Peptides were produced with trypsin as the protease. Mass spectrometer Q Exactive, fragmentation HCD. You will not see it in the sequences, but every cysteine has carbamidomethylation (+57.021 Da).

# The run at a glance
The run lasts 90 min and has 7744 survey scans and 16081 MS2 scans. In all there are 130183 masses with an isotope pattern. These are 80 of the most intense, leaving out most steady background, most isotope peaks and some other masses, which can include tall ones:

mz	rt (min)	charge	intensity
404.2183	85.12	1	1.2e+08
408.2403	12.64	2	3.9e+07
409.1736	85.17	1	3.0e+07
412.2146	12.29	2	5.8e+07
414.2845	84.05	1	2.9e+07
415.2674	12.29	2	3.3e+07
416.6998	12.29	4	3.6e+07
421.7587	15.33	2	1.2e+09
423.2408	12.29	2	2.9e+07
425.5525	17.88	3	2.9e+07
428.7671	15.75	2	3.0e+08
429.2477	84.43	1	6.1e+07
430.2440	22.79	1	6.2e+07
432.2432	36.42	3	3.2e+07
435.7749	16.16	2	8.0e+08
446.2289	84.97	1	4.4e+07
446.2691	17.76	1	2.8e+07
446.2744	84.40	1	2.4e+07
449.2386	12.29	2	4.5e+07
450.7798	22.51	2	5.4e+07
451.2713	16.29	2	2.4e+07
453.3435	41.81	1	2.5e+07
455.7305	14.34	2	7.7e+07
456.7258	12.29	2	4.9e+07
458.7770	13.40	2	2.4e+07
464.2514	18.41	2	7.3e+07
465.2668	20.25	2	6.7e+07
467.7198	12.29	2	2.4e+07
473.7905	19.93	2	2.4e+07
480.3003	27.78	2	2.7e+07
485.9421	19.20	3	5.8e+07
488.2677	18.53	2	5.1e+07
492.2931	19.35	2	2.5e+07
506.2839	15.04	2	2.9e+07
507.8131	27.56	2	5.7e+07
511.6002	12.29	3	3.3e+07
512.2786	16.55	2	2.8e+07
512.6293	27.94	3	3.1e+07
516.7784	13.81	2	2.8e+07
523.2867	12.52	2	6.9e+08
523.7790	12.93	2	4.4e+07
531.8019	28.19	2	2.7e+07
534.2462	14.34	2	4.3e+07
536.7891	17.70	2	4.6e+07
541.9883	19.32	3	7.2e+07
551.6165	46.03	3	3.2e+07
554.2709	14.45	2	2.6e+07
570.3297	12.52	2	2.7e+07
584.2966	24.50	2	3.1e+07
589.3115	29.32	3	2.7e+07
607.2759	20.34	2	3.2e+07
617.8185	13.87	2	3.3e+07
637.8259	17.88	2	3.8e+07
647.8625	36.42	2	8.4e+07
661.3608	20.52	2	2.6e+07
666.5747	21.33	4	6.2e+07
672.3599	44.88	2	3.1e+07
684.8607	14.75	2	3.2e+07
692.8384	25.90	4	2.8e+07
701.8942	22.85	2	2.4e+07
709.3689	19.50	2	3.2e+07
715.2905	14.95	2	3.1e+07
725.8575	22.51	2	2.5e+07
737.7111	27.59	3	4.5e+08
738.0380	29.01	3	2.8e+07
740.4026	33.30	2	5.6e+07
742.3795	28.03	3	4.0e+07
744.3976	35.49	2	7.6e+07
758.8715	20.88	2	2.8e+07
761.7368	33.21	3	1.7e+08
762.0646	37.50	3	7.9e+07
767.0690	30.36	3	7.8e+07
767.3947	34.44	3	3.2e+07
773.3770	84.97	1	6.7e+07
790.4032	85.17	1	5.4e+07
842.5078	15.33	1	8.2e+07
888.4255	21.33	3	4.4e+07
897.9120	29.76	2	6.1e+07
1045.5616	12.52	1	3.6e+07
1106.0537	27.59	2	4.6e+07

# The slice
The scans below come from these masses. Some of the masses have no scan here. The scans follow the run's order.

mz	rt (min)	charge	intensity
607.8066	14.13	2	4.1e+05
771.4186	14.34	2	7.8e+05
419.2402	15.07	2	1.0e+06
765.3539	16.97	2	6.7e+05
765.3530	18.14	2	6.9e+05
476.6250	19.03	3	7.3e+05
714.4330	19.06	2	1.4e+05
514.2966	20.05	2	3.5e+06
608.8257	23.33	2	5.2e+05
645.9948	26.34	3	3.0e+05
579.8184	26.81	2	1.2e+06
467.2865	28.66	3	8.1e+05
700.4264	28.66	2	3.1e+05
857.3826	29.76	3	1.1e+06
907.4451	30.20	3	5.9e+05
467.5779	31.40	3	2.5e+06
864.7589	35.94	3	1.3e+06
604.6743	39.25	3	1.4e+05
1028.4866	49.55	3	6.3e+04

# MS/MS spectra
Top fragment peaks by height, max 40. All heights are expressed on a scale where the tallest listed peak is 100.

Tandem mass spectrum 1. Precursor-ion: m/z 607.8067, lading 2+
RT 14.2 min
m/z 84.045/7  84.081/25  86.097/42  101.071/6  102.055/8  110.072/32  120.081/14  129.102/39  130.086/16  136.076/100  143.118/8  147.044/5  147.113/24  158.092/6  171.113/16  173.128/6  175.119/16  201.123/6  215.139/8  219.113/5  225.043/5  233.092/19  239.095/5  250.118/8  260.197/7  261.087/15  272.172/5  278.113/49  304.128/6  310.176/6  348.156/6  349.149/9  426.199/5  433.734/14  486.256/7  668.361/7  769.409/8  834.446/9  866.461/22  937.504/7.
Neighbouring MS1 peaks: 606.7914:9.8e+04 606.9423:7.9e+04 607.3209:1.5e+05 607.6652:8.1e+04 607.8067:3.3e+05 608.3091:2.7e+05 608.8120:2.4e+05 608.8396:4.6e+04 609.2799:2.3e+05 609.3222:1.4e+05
Peaks accounted for: K-NH3 immonium at 84.081 | L/I immonium at 86.097 | y1-H2O at 129.102 | y1-NH3 at 130.086 | Y immonium at 136.076 | y1 at 147.113 | internal-TL at 215.139 | a2 at 250.118 | b2-NH3 at 261.087 | b2 at 278.113 | y2 at 310.176 | b3 at 349.149 | y8^2 at 433.734 | y6 at 668.361 | y7 at 769.409 | y8 at 866.461 | y9 at 937.504
Likeliest peptide: YNAPTSGTLYK
Confidence in the match: near certain

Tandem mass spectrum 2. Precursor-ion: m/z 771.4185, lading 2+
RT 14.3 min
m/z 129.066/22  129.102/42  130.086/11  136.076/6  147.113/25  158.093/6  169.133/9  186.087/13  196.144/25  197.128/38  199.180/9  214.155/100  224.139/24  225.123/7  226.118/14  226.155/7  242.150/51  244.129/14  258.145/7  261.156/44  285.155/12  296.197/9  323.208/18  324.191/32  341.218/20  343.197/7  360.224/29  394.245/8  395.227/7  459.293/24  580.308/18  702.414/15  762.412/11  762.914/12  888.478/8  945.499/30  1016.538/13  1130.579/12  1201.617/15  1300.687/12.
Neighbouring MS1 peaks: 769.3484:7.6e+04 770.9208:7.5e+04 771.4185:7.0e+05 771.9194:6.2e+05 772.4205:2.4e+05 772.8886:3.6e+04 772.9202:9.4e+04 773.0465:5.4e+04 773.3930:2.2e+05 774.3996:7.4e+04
Peaks accounted for: internal-AG at 129.066 | y1-H2O at 129.102 | y1-NH3 at 130.086 | y1 at 147.113 | internal-AN-CO at 158.093 | internal-AN at 186.087 | a2 at 214.155 | b2-H2O at 224.139 | b2-NH3 at 225.123 | b2 at 242.150 | y2-NH3 at 244.129 | y2 at 261.156 | internal-VAN at 285.155 | b3-H2O at 323.208 | b3-NH3 at 324.191 | b3 at 341.218 | y3-NH3 at 343.197 | y3 at 360.224 | b4-H2O at 394.245 | b4-NH3 at 395.227 | y4 at 459.293 | b6-NH3 at 580.308 | y7 at 702.414 | precursor-H2O^2 at 762.412 | precursor-H2O^2+i at 762.914 | y9 at 888.478 | y10 at 945.499 | y11 at 1016.538 | y12 at 1130.579 | y13 at 1201.617 | y14 at 1300.687
Likeliest peptide: QIVANAGGEGSVVVNK
Confidence in the match: near certain

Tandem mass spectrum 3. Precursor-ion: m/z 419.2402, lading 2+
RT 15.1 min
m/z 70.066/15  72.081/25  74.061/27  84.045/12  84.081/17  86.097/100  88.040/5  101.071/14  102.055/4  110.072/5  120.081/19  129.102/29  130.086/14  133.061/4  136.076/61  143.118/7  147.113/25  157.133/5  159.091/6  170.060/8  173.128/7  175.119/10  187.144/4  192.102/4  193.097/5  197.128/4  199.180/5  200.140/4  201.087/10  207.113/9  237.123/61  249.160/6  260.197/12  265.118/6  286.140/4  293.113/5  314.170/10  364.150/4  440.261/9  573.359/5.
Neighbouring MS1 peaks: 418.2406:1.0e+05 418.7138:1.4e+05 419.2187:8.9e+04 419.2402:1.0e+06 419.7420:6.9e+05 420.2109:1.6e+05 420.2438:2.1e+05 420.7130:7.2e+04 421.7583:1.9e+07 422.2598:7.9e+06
Peaks accounted for: -
Likeliest peptide: unidentified

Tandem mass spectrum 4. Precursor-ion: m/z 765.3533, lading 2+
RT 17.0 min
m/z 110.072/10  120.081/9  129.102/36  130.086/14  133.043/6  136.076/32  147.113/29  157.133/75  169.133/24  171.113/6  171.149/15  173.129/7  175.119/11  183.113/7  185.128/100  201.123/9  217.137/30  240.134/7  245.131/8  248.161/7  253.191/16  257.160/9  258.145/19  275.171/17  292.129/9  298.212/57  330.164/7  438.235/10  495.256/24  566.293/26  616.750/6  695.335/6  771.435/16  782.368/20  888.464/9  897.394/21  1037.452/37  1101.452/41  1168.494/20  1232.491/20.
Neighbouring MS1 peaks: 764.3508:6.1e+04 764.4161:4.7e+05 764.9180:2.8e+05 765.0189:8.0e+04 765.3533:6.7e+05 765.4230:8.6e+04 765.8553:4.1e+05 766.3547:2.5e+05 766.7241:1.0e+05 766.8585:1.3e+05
Peaks accounted for: y1-H2O at 129.102 | y1-NH3 at 130.086 | Y immonium at 136.076 | y1 at 147.113 | a2 at 157.133 | b2 at 185.128 | internal-IM-CO at 217.137 | internal-IM at 245.131 | y2-H2O at 257.160 | y2-NH3 at 258.145 | y2 at 275.171 | internal-YQ at 292.129 | b3 at 298.212 | y3 at 438.235 | y4 at 495.256 | y5 at 566.293 | y11^2 at 616.750 | y6 at 695.335 | y7 at 782.368 | y8 at 897.394 | y10-CH4SO at 1037.452 | y10 at 1101.452 | y11-CH4SO at 1168.494 | y11 at 1232.491
Likeliest peptide: ALIMGM[Oxidation]DSEAGYQK
Confidence in the match: near certain

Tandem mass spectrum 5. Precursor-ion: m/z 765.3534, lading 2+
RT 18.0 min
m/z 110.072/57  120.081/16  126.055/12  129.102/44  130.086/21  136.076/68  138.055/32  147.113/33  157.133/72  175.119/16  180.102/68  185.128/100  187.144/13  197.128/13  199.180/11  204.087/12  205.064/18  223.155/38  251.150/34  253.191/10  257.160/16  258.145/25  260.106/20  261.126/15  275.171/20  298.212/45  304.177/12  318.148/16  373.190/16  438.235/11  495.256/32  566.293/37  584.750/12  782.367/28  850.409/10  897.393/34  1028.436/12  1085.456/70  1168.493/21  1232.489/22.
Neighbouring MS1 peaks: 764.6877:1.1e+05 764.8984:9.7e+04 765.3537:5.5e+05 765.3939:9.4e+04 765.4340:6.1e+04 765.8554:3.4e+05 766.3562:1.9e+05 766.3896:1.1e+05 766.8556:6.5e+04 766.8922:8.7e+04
Same precursor as scan 4. A modification may sit on another residue here, which would move the fragments between the two sites. Shared peaks include scan 4's y1, y2, y3, y4, y5, y7, y8 and y11.
Peaks accounted for: y1-H2O at 129.102 | y1-NH3 at 130.086 | Y immonium at 136.076 | y1 at 147.113 | a2 at 157.133 | b2 at 185.128 | internal-M[Oxidation]G at 205.064 | y2-H2O at 257.160 | y2-NH3 at 258.145 | internal-IM[Oxidation] at 261.126 | y2 at 275.171 | b3 at 298.212 | internal-IM[Oxidation]G at 318.148 | y3 at 438.235 | y4 at 495.256 | y5 at 566.293 | y7 at 782.367 | y8 at 897.393 | y9 at 1028.436 | y10 at 1085.456 | y11-CH4SO at 1168.493 | y11 at 1232.489
Likeliest peptide: ALIM[Oxidation]GMDSEAGYQK
Confidence in the match: near certain

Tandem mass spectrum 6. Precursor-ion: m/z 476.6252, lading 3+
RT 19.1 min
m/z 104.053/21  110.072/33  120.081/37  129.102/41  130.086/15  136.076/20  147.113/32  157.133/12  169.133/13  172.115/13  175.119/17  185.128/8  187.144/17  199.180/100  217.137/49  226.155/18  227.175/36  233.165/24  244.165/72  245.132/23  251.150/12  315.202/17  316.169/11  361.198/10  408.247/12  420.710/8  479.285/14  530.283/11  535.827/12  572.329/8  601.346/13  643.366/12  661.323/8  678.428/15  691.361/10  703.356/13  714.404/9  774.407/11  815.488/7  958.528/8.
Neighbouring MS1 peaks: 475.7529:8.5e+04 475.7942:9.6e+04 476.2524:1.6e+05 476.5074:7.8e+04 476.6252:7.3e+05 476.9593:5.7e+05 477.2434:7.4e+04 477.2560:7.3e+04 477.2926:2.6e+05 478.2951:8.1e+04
Peaks accounted for: M immonium at 104.053 | H immonium at 110.072 | y1-H2O at 129.102 | y1-NH3 at 130.086 | y1 at 147.113 | internal-LA-CO at 157.133 | internal-LA at 185.128 | a2 at 199.180 | internal-LM-CO at 217.137 | y2-H2O at 226.155 | b2 at 227.175 | y2 at 244.165 | internal-LM at 245.132 | internal-HI at 251.150 | y3 at 315.202 | internal-MLA at 316.169 | y7^2 at 408.247 | y9^2 at 479.285 | y10^2 at 535.827 | y11^2 at 601.346 | y6 at 678.428 | y7 at 815.488
Likeliest peptide: LLMLAAHHILAPK
Confidence in the match: near certain

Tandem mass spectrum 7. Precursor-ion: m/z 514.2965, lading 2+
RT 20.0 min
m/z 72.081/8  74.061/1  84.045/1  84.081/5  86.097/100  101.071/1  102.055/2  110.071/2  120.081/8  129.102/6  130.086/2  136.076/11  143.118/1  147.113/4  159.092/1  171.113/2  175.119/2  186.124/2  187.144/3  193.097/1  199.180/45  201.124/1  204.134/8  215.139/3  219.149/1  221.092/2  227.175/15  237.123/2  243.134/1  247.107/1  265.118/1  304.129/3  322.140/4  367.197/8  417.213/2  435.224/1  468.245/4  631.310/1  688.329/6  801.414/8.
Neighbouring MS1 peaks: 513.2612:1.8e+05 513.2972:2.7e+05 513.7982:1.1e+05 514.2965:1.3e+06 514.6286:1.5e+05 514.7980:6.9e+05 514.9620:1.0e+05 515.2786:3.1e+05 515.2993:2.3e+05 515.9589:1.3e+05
Peaks accounted for: K-NH3 immonium at 84.081 | L/I immonium at 86.097 | F immonium at 120.081 | y1-H2O at 129.102 | y1-NH3 at 130.086 | Y immonium at 136.076 | internal-IG-CO at 143.118 | y1 at 147.113 | internal-IG at 171.113 | internal-GY-CO at 193.097 | a2 at 199.180 | internal-GY at 221.092 | b2 at 227.175 | internal-SFS-H2O at 304.129 | internal-SFS at 322.140 | y4 at 468.245 | y5 at 631.310 | y6 at 688.329 | y7 at 801.414
Likeliest peptide: LIIGYSFSK
Confidence in the match: very likely

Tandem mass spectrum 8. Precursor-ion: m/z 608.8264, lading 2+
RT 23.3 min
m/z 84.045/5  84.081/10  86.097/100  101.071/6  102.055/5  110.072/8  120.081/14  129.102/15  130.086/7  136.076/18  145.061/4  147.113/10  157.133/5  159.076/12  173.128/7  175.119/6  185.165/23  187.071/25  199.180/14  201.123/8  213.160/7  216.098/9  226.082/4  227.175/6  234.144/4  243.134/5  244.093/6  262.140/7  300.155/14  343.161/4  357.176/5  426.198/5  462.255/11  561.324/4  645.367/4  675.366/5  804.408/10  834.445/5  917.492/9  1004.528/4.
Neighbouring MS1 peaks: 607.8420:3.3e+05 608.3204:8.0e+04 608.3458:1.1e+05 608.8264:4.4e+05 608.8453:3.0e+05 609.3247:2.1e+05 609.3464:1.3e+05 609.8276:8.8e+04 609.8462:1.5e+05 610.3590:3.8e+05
Peaks accounted for: E-H2O immonium at 84.045 | K-NH3 immonium at 84.081 | L/I immonium at 86.097 | E immonium at 102.055 | y1-H2O at 129.102 | y1-NH3 at 130.086 | y1 at 147.113 | a2 at 159.076 | internal-VT-CO at 173.128 | b2 at 187.071 | internal-LL-CO at 199.180 | internal-VT at 201.123 | internal-EN-CO at 216.098 | internal-EN-H2O at 226.082 | internal-LL at 227.175 | internal-LE at 243.134 | internal-EN at 244.093 | y2 at 262.140 | b3 at 300.155 | internal-ENV at 343.161 | internal-LEN at 357.176 | y4 at 462.255 | y5 at 561.324 | y6 at 675.366 | y7 at 804.408 | y8 at 917.492
Likeliest peptide: DALLENVTVDK
Confidence in the match: near certain

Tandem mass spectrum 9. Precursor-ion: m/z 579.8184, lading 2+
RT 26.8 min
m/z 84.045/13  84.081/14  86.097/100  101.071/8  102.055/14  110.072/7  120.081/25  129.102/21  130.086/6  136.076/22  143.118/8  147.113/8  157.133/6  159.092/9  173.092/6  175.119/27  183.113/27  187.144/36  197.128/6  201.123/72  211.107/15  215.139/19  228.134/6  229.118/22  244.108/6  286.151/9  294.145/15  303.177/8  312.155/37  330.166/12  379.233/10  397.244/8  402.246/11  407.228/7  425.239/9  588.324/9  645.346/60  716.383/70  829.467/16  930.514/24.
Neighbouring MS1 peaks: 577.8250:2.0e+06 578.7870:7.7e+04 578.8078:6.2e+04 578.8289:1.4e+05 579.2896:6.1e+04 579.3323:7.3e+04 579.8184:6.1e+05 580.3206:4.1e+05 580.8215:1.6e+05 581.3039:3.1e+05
Peaks accounted for: E-H2O immonium at 84.045 | L/I immonium at 86.097 | Q immonium at 101.071 | a1 at 102.055 | W immonium at 159.092 | y1 at 175.119 | internal-TL-CO at 187.144 | internal-TL-H2O at 197.128 | a2 at 201.123 | b2-H2O at 211.107 | internal-TL at 215.139 | internal-VQ at 228.134 | b2 at 229.118 | internal-GW at 244.108 | y2-NH3 at 286.151 | y2 at 303.177 | b3-H2O at 312.155 | b3 at 330.166 | y3 at 402.246 | b4-H2O at 425.239 | y4 at 588.324 | y5 at 645.346 | y6 at 716.383 | y7 at 829.467 | y8 at 930.514
Likeliest peptide: EVTLAGWVQR
Confidence in the match: near certain

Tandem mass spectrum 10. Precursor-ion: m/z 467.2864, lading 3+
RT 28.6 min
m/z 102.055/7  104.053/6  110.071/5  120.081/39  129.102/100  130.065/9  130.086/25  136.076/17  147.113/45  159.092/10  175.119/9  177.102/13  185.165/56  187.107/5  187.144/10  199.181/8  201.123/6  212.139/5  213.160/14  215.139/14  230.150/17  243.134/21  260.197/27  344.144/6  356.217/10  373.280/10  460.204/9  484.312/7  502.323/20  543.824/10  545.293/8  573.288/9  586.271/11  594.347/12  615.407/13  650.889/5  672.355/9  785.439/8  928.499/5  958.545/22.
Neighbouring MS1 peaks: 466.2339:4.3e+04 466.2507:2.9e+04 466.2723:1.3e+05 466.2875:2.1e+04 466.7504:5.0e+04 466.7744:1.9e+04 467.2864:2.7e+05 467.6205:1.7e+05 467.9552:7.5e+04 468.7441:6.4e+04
Peaks accounted for: E immonium at 102.055 | y1-H2O at 129.102 | y1-NH3 at 130.086 | y1 at 147.113 | a2 at 185.165 | y3^2 at 187.144 | internal-TK-H2O at 212.139 | b2 at 213.160 | internal-LT at 215.139 | internal-TK at 230.150 | internal-IE at 243.134 | y2 at 260.197 | internal-DDI at 344.144 | internal-IIE at 356.217 | y3 at 373.280 | internal-TKDD at 460.204 | y4-H2O at 484.312 | y4 at 502.323 | y9^2 at 543.824 | y10^2 at 594.347 | y5 at 615.407 | y11^2 at 650.889 | b6 at 672.355 | b7 at 785.439 | y8 at 958.545
Likeliest peptide: VLTKDDIIEIIK
Confidence in the match: near certain

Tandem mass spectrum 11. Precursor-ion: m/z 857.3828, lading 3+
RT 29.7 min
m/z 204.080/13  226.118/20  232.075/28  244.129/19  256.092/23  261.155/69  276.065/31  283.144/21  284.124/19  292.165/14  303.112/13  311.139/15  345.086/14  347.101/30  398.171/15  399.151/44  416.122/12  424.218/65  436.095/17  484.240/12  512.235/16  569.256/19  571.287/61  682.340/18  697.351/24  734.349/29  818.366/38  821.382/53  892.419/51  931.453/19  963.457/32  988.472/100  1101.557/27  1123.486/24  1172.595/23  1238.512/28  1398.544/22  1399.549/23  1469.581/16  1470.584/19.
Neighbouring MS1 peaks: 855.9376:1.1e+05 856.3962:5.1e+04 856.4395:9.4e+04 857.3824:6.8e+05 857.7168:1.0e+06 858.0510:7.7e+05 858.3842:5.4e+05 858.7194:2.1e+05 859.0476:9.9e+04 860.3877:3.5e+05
Peaks accounted for: internal-AC-CO at 204.080 | internal-AC at 232.075 | y2-NH3 at 244.129 | y2 at 261.155 | internal-CD at 276.065 | internal-YF-CO at 283.144 | internal-PGE at 284.124 | internal-YK at 292.165 | internal-CAA at 303.112 | internal-YF at 311.139 | internal-ACD at 347.101 | internal-SYF at 398.171 | internal-PGED at 399.151 | y3 at 424.218 | internal-CDC at 436.095 | internal-PGEDI at 512.235 | internal-PGEDIG at 569.256 | y4 at 571.287 | y5 at 734.349 | b8 at 818.366 | y6 at 821.382 | y7 at 892.419 | b9 at 931.453 | y8 at 963.457 | b10 at 988.472 | b11 at 1101.557 | y9 at 1123.486 | b12 at 1172.595 | y10 at 1238.512 | y11 at 1398.544 | y11+i at 1399.549 | y12 at 1469.581 | y12+i at 1470.584
Likeliest peptide: AGYKPGEDIGIACDCAASYFYNK
Confidence in the match: near certain

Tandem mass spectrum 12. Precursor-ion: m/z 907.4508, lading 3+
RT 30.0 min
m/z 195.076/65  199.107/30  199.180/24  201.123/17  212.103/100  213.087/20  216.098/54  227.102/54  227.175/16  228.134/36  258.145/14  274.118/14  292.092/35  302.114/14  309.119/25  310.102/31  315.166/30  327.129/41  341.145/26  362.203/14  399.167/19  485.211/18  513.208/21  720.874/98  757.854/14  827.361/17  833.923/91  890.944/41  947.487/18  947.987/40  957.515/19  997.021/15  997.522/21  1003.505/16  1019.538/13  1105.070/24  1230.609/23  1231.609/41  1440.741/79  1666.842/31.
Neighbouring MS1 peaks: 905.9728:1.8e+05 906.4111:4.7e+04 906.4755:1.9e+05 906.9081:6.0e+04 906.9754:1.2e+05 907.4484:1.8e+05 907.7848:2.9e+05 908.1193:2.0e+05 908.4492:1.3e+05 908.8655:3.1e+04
Peaks accounted for: b2-NH3 at 195.076 | internal-PE-CO at 199.107 | internal-IS at 201.123 | b2 at 212.103 | internal-PD at 213.087 | internal-SQ at 216.098 | internal-PE at 227.102 | internal-QV at 228.134 | y2-NH3 at 258.145 | internal-WS at 274.118 | internal-DW at 302.114 | b3-H2O at 309.119 | b3-NH3 at 310.102 | internal-SQV at 315.166 | b3 at 327.129 | internal-NPE at 341.145 | y3 at 362.203 | internal-PDW at 399.167 | a4 at 485.211 | b4 at 513.208 | y13^2 at 720.874 | b7 at 827.361 | y15^2 at 833.923 | y16^2 at 890.944 | y17^2 at 947.487 | y17^2+i at 947.987 | y8 at 957.515 | y18^2 at 997.021 | y18^2+i at 997.522 | y11 at 1230.609 | y13 at 1440.741 | y15 at 1666.842
Likeliest peptide: NPDWSQVLNPEPISGEVRPNESQK
Confidence in the match: very likely

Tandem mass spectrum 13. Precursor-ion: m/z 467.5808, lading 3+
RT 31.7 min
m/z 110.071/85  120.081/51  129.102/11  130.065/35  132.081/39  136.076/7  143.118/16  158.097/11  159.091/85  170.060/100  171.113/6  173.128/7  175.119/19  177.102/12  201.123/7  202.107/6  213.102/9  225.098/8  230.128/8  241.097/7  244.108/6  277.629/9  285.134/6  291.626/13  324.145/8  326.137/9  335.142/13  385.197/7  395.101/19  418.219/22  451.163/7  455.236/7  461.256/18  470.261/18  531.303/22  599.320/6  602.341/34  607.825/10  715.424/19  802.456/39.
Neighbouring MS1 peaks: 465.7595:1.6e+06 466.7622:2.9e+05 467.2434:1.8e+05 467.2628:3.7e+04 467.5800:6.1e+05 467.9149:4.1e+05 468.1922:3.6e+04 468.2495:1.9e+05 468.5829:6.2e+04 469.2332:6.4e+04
Peaks accounted for: H immonium at 110.071 | F immonium at 120.081 | internal-LG-CO at 143.118 | W immonium at 159.091 | internal-LG at 171.113 | internal-SL-CO at 173.128 | y1 at 175.119 | internal-SL at 201.123 | internal-HS at 225.098 | a2 at 230.128 | internal-GW at 244.108 | internal-FH at 285.134 | y3 at 418.219 | y8-H2O^2 at 461.256 | y8^2 at 470.261 | y4 at 531.303 | y5 at 602.341 | y11^2 at 607.825 | y6 at 715.424 | y7 at 802.456
Likeliest peptide: WAGFHSLALGWR
Confidence in the match: near certain

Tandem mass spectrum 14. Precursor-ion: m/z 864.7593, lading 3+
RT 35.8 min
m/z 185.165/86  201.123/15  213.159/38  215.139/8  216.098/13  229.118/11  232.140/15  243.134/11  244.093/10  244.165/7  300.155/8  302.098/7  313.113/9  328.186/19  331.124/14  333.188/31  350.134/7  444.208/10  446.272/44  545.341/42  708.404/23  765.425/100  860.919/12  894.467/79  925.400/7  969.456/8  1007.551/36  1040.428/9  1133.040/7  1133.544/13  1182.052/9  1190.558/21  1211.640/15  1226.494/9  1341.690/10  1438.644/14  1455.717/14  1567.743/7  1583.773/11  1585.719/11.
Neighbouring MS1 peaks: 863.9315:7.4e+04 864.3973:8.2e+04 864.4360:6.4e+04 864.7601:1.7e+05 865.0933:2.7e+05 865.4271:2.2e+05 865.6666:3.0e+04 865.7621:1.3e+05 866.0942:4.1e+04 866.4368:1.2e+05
Peaks accounted for: a2 at 185.165 | internal-LS at 201.123 | b2 at 213.159 | internal-LT at 215.139 | internal-SQ at 216.098 | internal-ID at 229.118 | y2 at 232.140 | internal-LE at 243.134 | internal-QD at 244.093 | internal-LEG at 300.155 | internal-DEG at 302.098 | internal-DSQ-H2O at 313.113 | b3 at 328.186 | internal-DSQ at 331.124 | y3 at 333.188 | internal-EGY at 350.134 | internal-IDSQ at 444.208 | y4 at 446.272 | y5 at 545.341 | y6 at 708.404 | y7 at 765.425 | y15^2 at 860.919 | y8 at 894.467 | y9 at 1007.551 | y20^2 at 1133.040 | y20^2+i at 1133.544 | y21-NH3^2 at 1182.052 | y21^2 at 1190.558 | y11 at 1211.640 | b13 at 1438.644 | y13 at 1455.717 | y14 at 1583.773 | b14 at 1585.719
Likeliest peptide: VIDSQLSEHQDEGFLEGYVLTGR
Confidence in the match: near certain

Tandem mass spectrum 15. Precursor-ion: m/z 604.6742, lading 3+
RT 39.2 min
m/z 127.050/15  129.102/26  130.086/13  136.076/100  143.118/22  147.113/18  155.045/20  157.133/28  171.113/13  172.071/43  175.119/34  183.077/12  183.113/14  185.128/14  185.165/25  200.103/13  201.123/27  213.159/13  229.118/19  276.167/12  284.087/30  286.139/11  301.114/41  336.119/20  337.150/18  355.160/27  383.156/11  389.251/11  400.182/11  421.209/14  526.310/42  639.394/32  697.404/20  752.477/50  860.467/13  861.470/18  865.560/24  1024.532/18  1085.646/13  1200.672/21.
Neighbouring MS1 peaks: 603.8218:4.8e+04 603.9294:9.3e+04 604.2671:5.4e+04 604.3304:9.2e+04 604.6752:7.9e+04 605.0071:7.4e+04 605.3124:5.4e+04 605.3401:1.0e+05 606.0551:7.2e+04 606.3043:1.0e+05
Peaks accounted for: Y immonium at 136.076 | b2-NH3 at 155.045 | b2 at 172.071 | y1 at 175.119 | internal-VL-CO at 185.165 | internal-EV-CO at 201.123 | internal-VL at 213.159 | internal-EV at 229.118 | y2 at 276.167 | b3-NH3 at 284.087 | internal-LDG at 286.139 | b3 at 301.114 | internal-DGY at 336.119 | b4-NH3 at 383.156 | y3 at 389.251 | b4 at 400.182 | y4 at 526.310 | y5 at 639.394 | y6 at 752.477 | y7 at 865.560 | y9 at 1085.646 | y10 at 1200.672
Likeliest peptide: GNEVVLDGYILIHITR
Confidence in the match: very likely

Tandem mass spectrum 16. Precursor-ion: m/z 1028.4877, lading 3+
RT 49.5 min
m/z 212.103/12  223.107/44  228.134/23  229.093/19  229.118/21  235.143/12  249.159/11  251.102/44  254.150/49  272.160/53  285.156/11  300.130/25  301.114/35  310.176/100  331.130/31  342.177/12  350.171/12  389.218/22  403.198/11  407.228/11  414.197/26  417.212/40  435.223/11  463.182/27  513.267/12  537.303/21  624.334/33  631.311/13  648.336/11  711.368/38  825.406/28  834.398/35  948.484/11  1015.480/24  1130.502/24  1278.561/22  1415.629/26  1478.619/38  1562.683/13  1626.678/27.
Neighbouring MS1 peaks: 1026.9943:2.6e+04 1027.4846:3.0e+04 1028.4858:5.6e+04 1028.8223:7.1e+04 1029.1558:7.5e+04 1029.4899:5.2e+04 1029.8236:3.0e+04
Peaks accounted for: -
Likeliest peptide: not identified

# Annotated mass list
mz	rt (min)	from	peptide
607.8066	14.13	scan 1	YNAPTSGTLYK
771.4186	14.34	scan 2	QIVANAGGEGSVVVNK
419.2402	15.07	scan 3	no label
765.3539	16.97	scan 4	ALIMGM[Oxidation]DSEAGYQK
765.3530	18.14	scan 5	ALIM[Oxidation]GMDSEAGYQK
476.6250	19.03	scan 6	LLMLAAHHILAPK
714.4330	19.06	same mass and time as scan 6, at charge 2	LLMLAAHHILAPK
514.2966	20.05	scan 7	LIIGYSFSK
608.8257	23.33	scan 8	DALLENVTVDK
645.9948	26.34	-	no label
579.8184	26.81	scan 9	EVTLAGWVQR
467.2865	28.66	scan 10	VLTKDDIIEIIK
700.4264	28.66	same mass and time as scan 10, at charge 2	VLTKDDIIEIIK
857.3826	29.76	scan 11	AGYKPGEDIGIACDCAASYFYNK
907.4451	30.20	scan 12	NPDWSQVLNPEPISGEVRPNESQK
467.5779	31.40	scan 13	WAGFHSLALGWR
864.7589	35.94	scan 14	VIDSQLSEHQDEGFLEGYVLTGR
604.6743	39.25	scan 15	GNEVVLDGYILIHITR
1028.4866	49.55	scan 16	no label